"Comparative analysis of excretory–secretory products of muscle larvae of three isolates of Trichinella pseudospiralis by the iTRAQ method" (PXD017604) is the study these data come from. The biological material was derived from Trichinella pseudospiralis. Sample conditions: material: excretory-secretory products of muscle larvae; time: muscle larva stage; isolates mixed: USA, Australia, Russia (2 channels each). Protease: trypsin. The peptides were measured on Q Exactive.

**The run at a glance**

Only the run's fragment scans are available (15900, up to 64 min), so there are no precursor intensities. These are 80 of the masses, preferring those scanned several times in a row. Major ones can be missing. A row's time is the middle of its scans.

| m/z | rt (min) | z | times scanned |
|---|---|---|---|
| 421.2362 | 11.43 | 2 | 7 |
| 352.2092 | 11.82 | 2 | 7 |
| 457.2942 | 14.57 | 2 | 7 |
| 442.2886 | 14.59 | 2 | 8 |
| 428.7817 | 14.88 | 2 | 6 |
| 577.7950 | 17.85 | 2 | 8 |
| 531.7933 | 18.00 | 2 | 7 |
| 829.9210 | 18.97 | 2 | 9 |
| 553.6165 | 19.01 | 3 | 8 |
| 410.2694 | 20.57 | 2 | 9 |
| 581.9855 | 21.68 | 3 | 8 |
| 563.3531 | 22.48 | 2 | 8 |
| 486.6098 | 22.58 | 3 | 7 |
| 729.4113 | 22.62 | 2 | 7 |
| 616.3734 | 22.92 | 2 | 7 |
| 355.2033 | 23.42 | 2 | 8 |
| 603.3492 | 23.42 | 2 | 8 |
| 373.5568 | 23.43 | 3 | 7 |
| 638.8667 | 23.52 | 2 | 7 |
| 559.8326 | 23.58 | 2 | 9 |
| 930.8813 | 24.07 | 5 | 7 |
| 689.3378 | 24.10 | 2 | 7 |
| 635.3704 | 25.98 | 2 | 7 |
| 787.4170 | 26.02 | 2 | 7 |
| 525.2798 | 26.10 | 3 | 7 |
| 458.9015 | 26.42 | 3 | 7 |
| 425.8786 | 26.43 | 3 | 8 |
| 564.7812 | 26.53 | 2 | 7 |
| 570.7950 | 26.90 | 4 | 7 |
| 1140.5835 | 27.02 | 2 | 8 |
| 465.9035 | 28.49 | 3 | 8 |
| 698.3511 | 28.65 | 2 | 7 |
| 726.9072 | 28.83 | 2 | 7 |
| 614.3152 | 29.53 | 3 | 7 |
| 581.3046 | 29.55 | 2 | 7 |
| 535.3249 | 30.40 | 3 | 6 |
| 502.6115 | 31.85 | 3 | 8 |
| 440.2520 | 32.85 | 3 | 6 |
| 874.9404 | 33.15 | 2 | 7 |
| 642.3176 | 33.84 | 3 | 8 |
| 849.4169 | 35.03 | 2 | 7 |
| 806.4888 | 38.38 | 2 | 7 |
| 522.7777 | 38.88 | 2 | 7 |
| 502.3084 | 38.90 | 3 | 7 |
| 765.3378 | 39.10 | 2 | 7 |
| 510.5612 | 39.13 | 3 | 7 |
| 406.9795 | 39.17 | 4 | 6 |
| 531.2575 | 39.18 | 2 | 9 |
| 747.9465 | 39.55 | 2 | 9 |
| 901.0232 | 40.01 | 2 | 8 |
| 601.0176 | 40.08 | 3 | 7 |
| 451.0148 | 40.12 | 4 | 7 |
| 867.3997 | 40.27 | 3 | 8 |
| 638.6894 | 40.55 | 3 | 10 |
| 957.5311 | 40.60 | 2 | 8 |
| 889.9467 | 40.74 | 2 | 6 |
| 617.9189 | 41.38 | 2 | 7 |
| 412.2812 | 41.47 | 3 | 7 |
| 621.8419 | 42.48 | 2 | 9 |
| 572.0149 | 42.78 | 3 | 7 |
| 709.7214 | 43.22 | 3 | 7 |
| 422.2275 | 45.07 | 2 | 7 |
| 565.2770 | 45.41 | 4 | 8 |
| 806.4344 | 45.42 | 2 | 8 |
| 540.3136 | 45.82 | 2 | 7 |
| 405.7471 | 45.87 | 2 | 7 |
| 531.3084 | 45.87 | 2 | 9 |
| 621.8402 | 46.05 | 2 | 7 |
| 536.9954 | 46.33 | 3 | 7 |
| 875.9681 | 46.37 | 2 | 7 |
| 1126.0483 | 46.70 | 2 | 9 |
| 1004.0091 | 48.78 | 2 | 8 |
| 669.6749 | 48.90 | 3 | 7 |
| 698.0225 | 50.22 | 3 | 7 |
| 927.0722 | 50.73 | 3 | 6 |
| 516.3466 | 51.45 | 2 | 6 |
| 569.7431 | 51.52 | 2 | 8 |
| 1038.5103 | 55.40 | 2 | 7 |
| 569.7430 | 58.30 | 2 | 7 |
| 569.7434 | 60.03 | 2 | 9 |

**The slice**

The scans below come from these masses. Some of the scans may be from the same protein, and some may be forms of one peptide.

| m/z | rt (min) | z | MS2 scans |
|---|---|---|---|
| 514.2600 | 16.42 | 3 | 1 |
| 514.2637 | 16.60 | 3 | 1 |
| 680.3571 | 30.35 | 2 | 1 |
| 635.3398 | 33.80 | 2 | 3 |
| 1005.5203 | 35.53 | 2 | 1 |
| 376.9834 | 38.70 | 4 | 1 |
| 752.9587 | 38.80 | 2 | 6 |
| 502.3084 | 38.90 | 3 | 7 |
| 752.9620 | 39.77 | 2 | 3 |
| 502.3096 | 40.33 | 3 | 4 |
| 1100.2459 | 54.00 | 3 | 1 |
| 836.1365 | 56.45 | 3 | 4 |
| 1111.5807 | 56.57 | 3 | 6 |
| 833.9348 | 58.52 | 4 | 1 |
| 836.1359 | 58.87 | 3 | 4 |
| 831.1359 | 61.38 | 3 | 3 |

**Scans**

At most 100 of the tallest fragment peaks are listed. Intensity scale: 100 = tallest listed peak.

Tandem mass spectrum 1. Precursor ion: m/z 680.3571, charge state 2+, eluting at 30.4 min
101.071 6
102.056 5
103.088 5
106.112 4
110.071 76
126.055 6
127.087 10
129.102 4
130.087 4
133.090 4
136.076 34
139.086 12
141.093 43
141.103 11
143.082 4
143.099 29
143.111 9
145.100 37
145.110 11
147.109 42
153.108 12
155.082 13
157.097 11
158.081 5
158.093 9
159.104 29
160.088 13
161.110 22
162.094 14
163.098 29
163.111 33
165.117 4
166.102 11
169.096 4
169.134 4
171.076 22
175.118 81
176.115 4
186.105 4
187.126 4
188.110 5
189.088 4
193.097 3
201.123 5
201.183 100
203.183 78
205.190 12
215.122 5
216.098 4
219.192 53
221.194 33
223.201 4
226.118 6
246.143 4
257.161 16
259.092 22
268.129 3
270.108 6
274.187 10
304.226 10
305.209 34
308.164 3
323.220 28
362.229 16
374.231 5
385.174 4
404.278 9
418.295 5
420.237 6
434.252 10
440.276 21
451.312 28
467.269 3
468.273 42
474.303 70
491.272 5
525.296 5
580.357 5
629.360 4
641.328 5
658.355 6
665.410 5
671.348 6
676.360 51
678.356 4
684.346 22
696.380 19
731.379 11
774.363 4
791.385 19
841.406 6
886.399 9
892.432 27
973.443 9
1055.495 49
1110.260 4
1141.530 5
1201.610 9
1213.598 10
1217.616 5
Rank 1: [iTRAQ8plex]-YTDSDSLVR - fairly confident, 95%
Protein: a variant or close relative of Uncharacterized protein (T4D_9123, A0A0V1G001)
Matched peaks: 136.076: Y immonium | 158.093: y1-NH3 | 175.118: y1 | 257.161: y2-NH3 | 274.187: y2 | 305.209: whole tag | 440.276: a1 | 468.273: b1 | 474.303: y4 | 658.355: y6-H2O | 671.348: precursor-H2O(2+) | 676.360: y6 | 684.346: b3 | 774.363: y7-NH3 | 791.385: y7 | 886.399: b5 | 892.432: y8 | 973.443: b6

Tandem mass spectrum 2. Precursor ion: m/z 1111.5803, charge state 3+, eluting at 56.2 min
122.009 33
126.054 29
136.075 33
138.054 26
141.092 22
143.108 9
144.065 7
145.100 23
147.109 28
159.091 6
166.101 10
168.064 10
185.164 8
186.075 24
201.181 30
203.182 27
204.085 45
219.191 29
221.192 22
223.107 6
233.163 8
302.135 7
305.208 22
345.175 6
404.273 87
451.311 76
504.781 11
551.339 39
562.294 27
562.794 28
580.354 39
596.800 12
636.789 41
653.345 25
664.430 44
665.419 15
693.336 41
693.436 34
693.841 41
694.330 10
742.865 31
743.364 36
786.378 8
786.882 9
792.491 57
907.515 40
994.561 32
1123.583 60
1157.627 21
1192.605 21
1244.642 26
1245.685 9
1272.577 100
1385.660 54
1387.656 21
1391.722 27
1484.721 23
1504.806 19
Rank 1: [iTRAQ8plex]-VFLQDTDC[Methylthio]LVSSAVLFSYSDVLEK[iTRAQ8plex] - confident, 99%
Protein: Uncharacterized protein (T4D_9123, A0A0V1G001)
Matched peaks: 136.075: Y immonium | 305.208: whole tag | 345.175: internal VSSA | 404.273: b1 | 451.311: y1 | 551.339: b2 | 580.354: y2 | 664.430: b3 | 693.436: y3 | 792.491: b4 | 907.515: b5 | 994.561: y6 | 1123.583: b7 | 1157.627: y7 | 1244.642: y8 | 1272.577: b8 | 1385.660: b9 | 1391.722: y9 | 1484.721: b10 | 1504.806: y10

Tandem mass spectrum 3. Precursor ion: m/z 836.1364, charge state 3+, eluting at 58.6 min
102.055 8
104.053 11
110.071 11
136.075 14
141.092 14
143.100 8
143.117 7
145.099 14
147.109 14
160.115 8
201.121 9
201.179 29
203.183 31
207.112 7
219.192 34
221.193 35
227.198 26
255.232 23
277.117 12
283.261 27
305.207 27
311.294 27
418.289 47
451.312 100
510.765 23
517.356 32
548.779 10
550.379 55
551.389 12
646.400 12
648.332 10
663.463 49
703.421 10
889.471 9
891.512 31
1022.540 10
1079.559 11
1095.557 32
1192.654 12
Rank 1: [iTRAQ8plex]-IVEGSTM[Oxidation]GISSSFQVLVK[iTRAQ8plex] - confident, 99%
Protein: a variant or close relative of Uncharacterized protein (T4D_9123, A0A0V1G001)
Matched peaks: 102.055: E immonium | 104.053: M immonium | 201.121: internal IS | 305.207: whole tag | 418.289: b1 | 451.312: y1 | 517.356: b2 | 550.379: y2 | 646.400: b3 | 663.463: y3 | 703.421: b4 | 1095.557: b8

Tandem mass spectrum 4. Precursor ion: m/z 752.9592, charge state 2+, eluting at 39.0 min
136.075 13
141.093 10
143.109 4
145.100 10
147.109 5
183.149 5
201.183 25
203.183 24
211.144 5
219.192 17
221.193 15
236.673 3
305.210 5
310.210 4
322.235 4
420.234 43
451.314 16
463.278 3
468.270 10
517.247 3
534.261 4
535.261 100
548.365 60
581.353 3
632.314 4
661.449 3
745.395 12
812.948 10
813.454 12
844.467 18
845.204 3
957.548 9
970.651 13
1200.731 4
Rank 1: [iTRAQ8plex]-DDPIVLPK[iTRAQ8plex] - confident, 99%
Protein: Uncharacterized protein (T4D_9123, A0A0V1G001)
Matched peaks: 183.149: internal PI-CO | 211.144: internal PI | 305.210: whole tag | 310.210: internal PIV | 420.234: b1 | 451.314: y1 | 517.247: b2-H2O | 535.261: b2 | 548.365: y2 | 632.314: b3 | 661.449: y3 | 745.395: b4 | 844.467: b5 | 957.548: b6 | 970.651: y6

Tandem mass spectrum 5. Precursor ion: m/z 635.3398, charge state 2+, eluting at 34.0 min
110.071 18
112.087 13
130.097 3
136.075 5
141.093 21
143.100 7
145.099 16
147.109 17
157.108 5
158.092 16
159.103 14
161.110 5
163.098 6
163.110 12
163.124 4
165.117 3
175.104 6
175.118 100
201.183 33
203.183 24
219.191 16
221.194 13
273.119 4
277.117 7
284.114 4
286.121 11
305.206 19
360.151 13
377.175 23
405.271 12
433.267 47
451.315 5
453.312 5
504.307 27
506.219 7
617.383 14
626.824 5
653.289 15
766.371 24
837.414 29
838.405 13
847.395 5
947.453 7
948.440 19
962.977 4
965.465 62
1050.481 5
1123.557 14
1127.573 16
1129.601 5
Rank 1: [iTRAQ8plex]-QAIFESDR - fairly confident, 95%
Protein: Uncharacterized protein (T4D_9123, A0A0V1G001)
Matched peaks: 112.087: R-NH3 immonium | 157.108: y1-H2O | 158.092: y1-NH3 | 175.118: y1 | 273.119: y2-NH3 | 277.117: internal FE | 360.151: y3-NH3 | 377.175: y3 | 405.271: a1 | 433.267: b1 | 504.307: b2 | 506.219: y4 | 617.383: b3 | 626.824: precursor-NH3(2+) | 653.289: y5 | 766.371: y6 | 837.414: y7

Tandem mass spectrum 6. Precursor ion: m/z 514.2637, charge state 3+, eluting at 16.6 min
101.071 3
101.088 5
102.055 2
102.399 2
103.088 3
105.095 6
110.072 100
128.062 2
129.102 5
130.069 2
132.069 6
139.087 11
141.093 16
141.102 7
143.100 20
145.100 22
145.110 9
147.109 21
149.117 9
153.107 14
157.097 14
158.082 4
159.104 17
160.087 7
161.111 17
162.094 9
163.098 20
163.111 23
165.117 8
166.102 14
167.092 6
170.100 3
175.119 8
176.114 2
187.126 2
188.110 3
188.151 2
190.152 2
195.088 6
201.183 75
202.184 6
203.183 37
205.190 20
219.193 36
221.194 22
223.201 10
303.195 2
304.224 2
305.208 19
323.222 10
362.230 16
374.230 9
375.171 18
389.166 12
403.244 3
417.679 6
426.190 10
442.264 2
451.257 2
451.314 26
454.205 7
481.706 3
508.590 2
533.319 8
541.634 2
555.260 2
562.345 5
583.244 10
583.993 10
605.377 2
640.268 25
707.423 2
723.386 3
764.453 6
Rank 1: [iTRAQ8plex]-C[Methylthio]EGHGQQK[iTRAQ8plex] - confident, 99%
Protein: Uncharacterized protein (T4D_9123, A0A0V1G001)
Matched peaks: 101.071: Q immonium | 102.055: E immonium | 110.072: H immonium | 305.208: whole tag | 389.166: b4(2+) | 417.679: b5(2+) | 451.257: y5(2+) | 451.314: y1 | 454.205: b1 | 481.706: b6(2+) | 508.590: precursor-NH3(3+) | 562.345: y2-NH3 | 583.244: b2 | 640.268: b3 | 707.423: y3 | 764.453: y4

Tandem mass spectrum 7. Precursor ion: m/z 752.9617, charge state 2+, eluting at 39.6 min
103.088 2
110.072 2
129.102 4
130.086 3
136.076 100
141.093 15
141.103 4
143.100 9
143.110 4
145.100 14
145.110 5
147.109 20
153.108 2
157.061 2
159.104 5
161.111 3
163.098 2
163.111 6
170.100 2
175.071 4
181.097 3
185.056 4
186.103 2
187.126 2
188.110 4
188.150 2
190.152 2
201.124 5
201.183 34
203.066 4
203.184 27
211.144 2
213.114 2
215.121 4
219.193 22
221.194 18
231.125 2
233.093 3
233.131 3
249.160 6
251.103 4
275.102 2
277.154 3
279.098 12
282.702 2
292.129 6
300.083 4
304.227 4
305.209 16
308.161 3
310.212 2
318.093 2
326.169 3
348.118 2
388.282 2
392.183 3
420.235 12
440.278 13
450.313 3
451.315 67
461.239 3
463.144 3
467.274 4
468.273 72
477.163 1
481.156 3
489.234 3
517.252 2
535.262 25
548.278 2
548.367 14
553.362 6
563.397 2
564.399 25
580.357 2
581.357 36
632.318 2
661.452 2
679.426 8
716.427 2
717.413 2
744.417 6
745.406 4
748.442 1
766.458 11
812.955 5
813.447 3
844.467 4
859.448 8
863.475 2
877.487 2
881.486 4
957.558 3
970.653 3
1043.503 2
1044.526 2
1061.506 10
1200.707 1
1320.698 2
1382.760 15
Same precursor as scan 4. Shared peaks include that scan's b3, b4, b5, b6, y1, y2, y3 and y6.
Rank 1: [iTRAQ8plex]-DDPIVLPK[iTRAQ8plex] - confident, 99%
Protein: Uncharacterized protein (T4D_9123, A0A0V1G001)
Matched peaks: 305.209: whole tag | 420.235: b1 | 451.315: y1 | 517.252: b2-H2O | 535.262: b2 | 548.367: y2 | 632.318: b3 | 661.452: y3 | 745.406: b4 | 844.467: b5 | 957.558: b6 | 970.653: y6

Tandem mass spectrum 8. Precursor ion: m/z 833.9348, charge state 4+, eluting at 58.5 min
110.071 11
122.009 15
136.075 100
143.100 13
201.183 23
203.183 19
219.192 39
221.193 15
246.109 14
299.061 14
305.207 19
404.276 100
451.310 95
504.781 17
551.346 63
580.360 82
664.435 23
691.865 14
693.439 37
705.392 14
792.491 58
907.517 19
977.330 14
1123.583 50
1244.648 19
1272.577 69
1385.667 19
The same neutral mass as scan 2, at another charge, but 2 min later. Shared peaks include scan 2's b5, b7, b8, b9, y1, y2, y3 and y8.
Rank 1: [iTRAQ8plex]-VFLQDTDC[Methylthio]LVSSAVLFSYSDVLEK[iTRAQ8plex] - confident, 99%
Protein: Uncharacterized protein (T4D_9123, A0A0V1G001)
Matched peaks: 136.075: Y immonium | 404.276: b1 | 451.310: y1 | 551.346: b2 | 580.360: y2 | 664.435: b3 | 693.439: y3 | 792.491: b4 | 907.517: b5 | 1123.583: b7 | 1244.648: y8 | 1272.577: b8 | 1385.667: b9

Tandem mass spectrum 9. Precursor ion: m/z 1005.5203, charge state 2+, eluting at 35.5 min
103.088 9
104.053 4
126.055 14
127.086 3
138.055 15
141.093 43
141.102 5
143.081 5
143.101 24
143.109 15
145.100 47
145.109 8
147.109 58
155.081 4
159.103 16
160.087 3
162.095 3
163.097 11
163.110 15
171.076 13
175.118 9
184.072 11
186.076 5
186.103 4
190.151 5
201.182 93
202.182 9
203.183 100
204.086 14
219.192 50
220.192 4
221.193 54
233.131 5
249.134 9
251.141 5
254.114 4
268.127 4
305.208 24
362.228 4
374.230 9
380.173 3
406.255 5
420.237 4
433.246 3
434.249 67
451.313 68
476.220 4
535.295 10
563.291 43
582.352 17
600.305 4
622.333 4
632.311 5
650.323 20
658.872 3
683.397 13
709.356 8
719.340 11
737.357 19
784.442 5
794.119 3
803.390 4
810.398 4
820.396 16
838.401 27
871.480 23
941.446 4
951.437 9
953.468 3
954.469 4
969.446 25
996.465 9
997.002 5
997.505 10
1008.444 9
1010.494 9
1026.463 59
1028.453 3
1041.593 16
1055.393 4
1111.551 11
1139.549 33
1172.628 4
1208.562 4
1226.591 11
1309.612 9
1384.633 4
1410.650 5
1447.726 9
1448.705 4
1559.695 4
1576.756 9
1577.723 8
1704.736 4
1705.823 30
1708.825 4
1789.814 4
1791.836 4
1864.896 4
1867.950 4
Rank 1: [iTRAQ8plex]-EESSTMGISTTMK[iTRAQ8plex] - confident, 99%
Protein: a variant or close relative of Uncharacterized protein (T4D_9123, A0A0V1G001)
Matched peaks: 104.053: M immonium | 305.208: whole tag | 406.255: a1 | 434.249: b1 | 451.313: y1 | 535.295: a2 | 563.291: b2 | 582.352: y2 | 622.333: a3 | 632.311: b3-H2O | 650.323: b3 | 683.397: y3 | 709.356: a4 | 719.340: b4-H2O | 737.357: b4 | 784.442: y4 | 820.396: b5-H2O | 838.401: b5 | 871.480: y5 | 941.446: a6 | 951.437: b6-H2O | 969.446: b6 | 997.002: precursor-NH3(2+) | 997.505: precursor-NH3(2+) 13C | 1008.444: b7-H2O | 1026.463: b7 | 1041.593: y7 | 1111.551: a8 | 1139.549: b8 | 1172.628: y8 | 1208.562: b9-H2O | 1226.591: b9 | 1309.612: b10-H2O | 1410.650: b11-H2O | 1447.726: y11 | 1559.695: b12 | 1576.756: y12

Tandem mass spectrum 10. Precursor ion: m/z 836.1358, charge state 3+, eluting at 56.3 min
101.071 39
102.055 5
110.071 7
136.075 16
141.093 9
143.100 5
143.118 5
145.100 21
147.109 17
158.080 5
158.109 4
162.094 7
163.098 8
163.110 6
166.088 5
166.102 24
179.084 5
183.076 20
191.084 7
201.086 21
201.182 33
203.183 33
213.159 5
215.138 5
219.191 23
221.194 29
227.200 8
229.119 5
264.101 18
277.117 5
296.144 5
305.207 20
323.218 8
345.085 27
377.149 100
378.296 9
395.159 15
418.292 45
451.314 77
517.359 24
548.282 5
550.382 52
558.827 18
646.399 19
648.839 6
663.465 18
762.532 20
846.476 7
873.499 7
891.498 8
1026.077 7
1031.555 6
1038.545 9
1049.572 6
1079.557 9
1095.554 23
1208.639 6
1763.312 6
The same precursor as scan 3, but 2 min earlier. The peaks in common include scan 3's b1, b2, b3, b8, y1, y2 and y3.
Rank 1: [iTRAQ8plex]-IVEGSTM[Oxidation]GISSSFQVLVK[iTRAQ8plex] - confident, 99%
Protein: a variant or close relative of Uncharacterized protein (T4D_9123, A0A0V1G001)
Matched peaks: 101.071: Q immonium | 102.055: E immonium | 305.207: whole tag | 418.292: b1 | 451.314: y1 | 517.359: b2 | 550.382: y2 | 646.399: b3 | 663.465: y3 | 762.532: y4 | 891.498: b6 | 1031.555: b8-CH4SO | 1038.545: b7 | 1095.554: b8 | 1208.639: b9

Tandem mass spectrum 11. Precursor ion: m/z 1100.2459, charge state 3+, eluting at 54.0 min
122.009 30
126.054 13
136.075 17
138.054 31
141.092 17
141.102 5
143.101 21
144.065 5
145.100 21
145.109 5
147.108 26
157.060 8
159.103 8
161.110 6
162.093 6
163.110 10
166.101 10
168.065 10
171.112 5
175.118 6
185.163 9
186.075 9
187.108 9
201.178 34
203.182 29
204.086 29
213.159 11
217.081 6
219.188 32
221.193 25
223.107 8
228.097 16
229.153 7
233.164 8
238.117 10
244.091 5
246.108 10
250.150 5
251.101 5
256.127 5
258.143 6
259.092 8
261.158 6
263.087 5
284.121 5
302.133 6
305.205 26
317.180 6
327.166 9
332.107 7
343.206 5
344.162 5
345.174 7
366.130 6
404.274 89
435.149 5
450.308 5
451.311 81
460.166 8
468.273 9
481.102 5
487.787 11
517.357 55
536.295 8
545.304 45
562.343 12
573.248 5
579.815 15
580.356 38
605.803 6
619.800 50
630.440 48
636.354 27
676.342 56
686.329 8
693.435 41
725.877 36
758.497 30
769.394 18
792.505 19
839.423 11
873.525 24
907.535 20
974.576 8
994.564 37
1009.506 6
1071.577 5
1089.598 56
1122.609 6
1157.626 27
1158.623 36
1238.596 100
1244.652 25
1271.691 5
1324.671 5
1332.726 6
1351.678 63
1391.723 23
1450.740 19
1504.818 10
Rank 1: [iTRAQ8plex]-VLLQDTDC[Methylthio]LVSSAVLFSYSDVLEK[iTRAQ8plex] - confident, 99%
Protein: a variant or close relative of Uncharacterized protein (T4D_9123, A0A0V1G001)
Matched peaks: 136.075: Y immonium | 171.112: internal AV | 185.163: internal LV-CO | 187.108: internal VS | 213.159: internal LV | 217.081: internal DT | 223.107: internal SY-CO | 228.097: internal SSA-H2O | 233.164: internal LF-CO | 244.091: internal QD | 246.108: internal SSA | 251.101: internal SY | 258.143: internal SAV | 261.158: internal LF | 263.087: internal C[Methylthio]L | 284.121: internal SDV-H2O | 302.133: internal SDV | 332.107: internal DTD | 345.174: internal VSSA | 404.274: b1 | 451.311: y1 | 460.166: internal QDTD | 481.102: internal DTDC[Methylthio] | 517.357: b2 | 562.343: y2-H2O | 580.356: y2 | 630.440: b3 | 693.435: y3 | 758.497: b4 | 792.505: y4 | 873.525: b5 | 907.535: y5 | 974.576: b6 | 994.564: y6 | 1071.577: b7-H2O | 1089.598: b7 | 1157.626: y7 | 1158.623: y7 13C | 1238.596: b8 | 1244.652: y8 | 1351.678: b9 | 1391.723: y9 | 1450.740: b10 | 1504.818: y10

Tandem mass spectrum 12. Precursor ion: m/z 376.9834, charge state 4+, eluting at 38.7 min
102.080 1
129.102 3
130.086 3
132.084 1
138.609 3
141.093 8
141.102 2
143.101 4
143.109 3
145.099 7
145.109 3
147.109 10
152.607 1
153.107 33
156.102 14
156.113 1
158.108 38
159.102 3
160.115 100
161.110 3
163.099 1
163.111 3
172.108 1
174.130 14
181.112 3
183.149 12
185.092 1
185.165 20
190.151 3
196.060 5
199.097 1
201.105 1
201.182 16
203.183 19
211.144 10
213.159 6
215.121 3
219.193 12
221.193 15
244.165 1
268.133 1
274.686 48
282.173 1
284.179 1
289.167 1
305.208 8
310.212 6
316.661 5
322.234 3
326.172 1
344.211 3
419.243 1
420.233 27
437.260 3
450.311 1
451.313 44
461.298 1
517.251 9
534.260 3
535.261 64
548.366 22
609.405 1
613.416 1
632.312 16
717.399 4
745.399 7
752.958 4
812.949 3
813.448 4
The same neutral mass as scan 4, at another charge and at about the same time. Shared peaks include that scan's b1, b2, b3, b4, y1 and y2.
Rank 1: [iTRAQ8plex]-DDPIVLPK[iTRAQ8plex] - confident, 99%
Protein: Uncharacterized protein (T4D_9123, A0A0V1G001)
Matched peaks: 274.686: y2(2+) | 305.208: whole tag | 420.233: b1 | 451.313: y1 | 517.251: b2-H2O | 535.261: b2 | 548.366: y2 | 632.312: b3 | 717.399: a4 | 745.399: b4 | 752.958: precursor(2+)

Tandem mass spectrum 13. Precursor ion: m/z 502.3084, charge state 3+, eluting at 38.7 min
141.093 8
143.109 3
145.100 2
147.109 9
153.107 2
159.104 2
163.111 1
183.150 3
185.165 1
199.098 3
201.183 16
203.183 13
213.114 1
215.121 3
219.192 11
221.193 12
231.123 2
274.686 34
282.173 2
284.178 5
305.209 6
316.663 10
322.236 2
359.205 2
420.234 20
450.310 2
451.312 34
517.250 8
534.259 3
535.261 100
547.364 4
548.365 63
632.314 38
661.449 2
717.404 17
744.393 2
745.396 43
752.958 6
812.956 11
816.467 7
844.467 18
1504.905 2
The same neutral mass as scan 4, in a different charge state and at about the same time. Shared peaks include that scan's b1, b2, b3, b4, b5, y1, y2 and y3.
Rank 1: [iTRAQ8plex]-DDPIVLPK[iTRAQ8plex] - confident, 99%
Protein: Uncharacterized protein (T4D_9123, A0A0V1G001)
Matched peaks: 274.686: y2(2+) | 305.209: whole tag | 420.234: b1 | 451.312: y1 | 517.250: b2-H2O | 535.261: b2 | 548.365: y2 | 632.314: b3 | 661.449: y3 | 717.404: a4 | 745.396: b4 | 752.958: precursor(2+) | 816.467: a5 | 844.467: b5 | 1504.905: precursor

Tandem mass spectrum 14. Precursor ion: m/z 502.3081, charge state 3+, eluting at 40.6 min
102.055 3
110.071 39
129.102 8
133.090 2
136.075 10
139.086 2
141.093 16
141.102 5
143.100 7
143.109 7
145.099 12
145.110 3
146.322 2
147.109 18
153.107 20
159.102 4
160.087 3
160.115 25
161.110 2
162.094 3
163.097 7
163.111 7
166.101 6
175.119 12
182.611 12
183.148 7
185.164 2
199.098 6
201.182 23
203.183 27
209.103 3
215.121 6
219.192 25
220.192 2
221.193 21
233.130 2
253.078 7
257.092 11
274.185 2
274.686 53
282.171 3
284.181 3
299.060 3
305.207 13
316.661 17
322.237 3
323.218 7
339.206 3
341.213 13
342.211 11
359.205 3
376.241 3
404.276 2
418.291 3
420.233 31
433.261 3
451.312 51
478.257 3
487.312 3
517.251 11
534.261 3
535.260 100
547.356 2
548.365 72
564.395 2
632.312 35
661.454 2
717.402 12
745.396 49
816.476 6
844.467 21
The same precursor as scan 13, but 2 min later. Recurring here: scan 13's b2, b3, b4, b5, y1, y2, y2(2+) and y3.
Rank 1: [iTRAQ8plex]-DDPIVLPK[iTRAQ8plex] - confident, 99%
Protein: Uncharacterized protein (T4D_9123, A0A0V1G001)
Matched peaks: 274.686: y2(2+) | 305.207: whole tag | 420.233: b1 | 451.312: y1 | 517.251: b2-H2O | 535.260: b2 | 548.365: y2 | 632.312: b3 | 661.454: y3 | 717.402: a4 | 745.396: b4 | 844.467: b5

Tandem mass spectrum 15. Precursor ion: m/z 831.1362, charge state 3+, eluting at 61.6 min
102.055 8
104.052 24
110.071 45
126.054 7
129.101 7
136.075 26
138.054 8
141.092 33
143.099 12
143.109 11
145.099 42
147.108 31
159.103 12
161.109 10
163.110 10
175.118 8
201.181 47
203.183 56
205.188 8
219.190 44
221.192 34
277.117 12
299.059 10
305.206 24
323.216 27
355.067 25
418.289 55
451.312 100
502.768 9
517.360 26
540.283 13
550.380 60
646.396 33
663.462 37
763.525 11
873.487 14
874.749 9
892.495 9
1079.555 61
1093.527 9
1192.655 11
Rank 1: [iTRAQ8plex]-IVEGSTMGISSSFEVLVK[iTRAQ8plex] - fairly confident, 90%
Protein: Uncharacterized protein (T4D_9123, A0A0V1G001)
Matched peaks: 102.055: E immonium | 104.052: M immonium | 277.117: internal FE | 305.206: whole tag | 418.289: b1 | 451.312: y1 | 517.360: b2 | 550.380: y2 | 646.396: b3 | 663.462: y3 | 873.487: b6-H2O | 1079.555: b8 | 1192.655: b9

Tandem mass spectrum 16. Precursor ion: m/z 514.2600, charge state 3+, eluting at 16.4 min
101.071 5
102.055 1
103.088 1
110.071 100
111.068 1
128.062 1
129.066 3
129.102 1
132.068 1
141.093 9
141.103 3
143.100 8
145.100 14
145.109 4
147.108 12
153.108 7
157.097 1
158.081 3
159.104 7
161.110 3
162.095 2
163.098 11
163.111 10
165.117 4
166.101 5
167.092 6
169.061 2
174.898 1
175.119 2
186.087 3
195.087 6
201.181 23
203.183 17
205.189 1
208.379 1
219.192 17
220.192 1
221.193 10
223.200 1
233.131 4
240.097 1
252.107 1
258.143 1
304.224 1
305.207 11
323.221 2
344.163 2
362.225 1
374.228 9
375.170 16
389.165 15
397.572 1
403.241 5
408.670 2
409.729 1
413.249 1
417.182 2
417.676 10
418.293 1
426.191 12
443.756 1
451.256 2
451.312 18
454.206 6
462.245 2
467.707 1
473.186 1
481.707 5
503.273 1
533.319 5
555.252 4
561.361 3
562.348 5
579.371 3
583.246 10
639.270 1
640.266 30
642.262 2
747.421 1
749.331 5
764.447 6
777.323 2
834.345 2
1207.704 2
Same precursor as scan 6 and at about the same time. Shared peaks include that scan's b2, b3, b4(2+), b5(2+), b6(2+), y1, y4 and y5(2+).
Rank 1: [iTRAQ8plex]-C[Methylthio]EGHGQQK[iTRAQ8plex] - fairly confident, 90%
Protein: Uncharacterized protein (T4D_9123, A0A0V1G001)
Matched peaks: 101.071: Q immonium | 102.055: E immonium | 110.071: H immonium | 167.092: internal GH-CO | 186.087: internal GQ | 195.087: internal GH | 252.107: internal GHG | 305.207: whole tag | 389.165: b4(2+) | 408.670: b5-H2O(2+) | 417.676: b5(2+) | 451.256: y5(2+) | 451.312: y1 | 454.206: b1 | 473.186: b6-NH3(2+) | 481.707: b6(2+) | 555.252: a2 | 561.361: y2-H2O | 562.348: y2-NH3 | 579.371: y2 | 583.246: b2 | 640.266: b3 | 747.421: y4-NH3 | 749.331: a4 | 764.447: y4 | 777.323: b4 | 834.345: b5

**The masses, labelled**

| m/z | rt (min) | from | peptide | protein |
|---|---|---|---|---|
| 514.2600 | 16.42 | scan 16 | [iTRAQ8plex]-C[Methylthio]EGHGQQK[iTRAQ8plex] | Uncharacterized protein (A0A0V1G001) |
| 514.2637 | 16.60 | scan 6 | [iTRAQ8plex]-C[Methylthio]EGHGQQK[iTRAQ8plex] | Uncharacterized protein (A0A0V1G001) |
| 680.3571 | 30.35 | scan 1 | [iTRAQ8plex]-YTDSDSLVR | a variant or close relative of Uncharacterized protein (A0A0V1G001) |
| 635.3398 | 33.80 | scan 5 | [iTRAQ8plex]-QAIFESDR | Uncharacterized protein (A0A0V1G001) |
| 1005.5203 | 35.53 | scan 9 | [iTRAQ8plex]-EESSTMGISTTMK[iTRAQ8plex] | a variant or close relative of Uncharacterized protein (A0A0V1G001) |
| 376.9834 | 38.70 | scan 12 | [iTRAQ8plex]-DDPIVLPK[iTRAQ8plex] | Uncharacterized protein (A0A0V1G001) |
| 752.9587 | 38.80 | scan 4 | [iTRAQ8plex]-DDPIVLPK[iTRAQ8plex] | Uncharacterized protein (A0A0V1G001) |
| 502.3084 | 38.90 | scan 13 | [iTRAQ8plex]-DDPIVLPK[iTRAQ8plex] | Uncharacterized protein (A0A0V1G001) |
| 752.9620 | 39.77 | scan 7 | [iTRAQ8plex]-DDPIVLPK[iTRAQ8plex] | Uncharacterized protein (A0A0V1G001) |
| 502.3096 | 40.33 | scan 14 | [iTRAQ8plex]-DDPIVLPK[iTRAQ8plex] | Uncharacterized protein (A0A0V1G001) |
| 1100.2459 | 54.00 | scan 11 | [iTRAQ8plex]-VLLQDTDC[Methylthio]LVSSAVLFSYSDVLEK[iTRAQ8plex] | a variant or close relative of Uncharacterized protein (A0A0V1G001) |
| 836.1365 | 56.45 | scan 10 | [iTRAQ8plex]-IVEGSTM[Oxidation]GISSSFQVLVK[iTRAQ8plex] | a variant or close relative of Uncharacterized protein (A0A0V1G001) |
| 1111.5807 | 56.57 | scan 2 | [iTRAQ8plex]-VFLQDTDC[Methylthio]LVSSAVLFSYSDVLEK[iTRAQ8plex] | Uncharacterized protein (A0A0V1G001) |
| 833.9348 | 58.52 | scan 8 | [iTRAQ8plex]-VFLQDTDC[Methylthio]LVSSAVLFSYSDVLEK[iTRAQ8plex] | Uncharacterized protein (A0A0V1G001) |
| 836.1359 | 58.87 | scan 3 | [iTRAQ8plex]-IVEGSTM[Oxidation]GISSSFQVLVK[iTRAQ8plex] | a variant or close relative of Uncharacterized protein (A0A0V1G001) |
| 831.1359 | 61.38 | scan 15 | [iTRAQ8plex]-IVEGSTMGISSSFEVLVK[iTRAQ8plex] | Uncharacterized protein (A0A0V1G001) |

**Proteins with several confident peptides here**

- Scans 1, 2, 3, 4, 5, 6, 7, 8, 9, 10, 11, 12, 13, 14, 15 and 16: 9 peptides of Uncharacterized protein (T4D_9123, A0A0V1G001) or of its close relatives.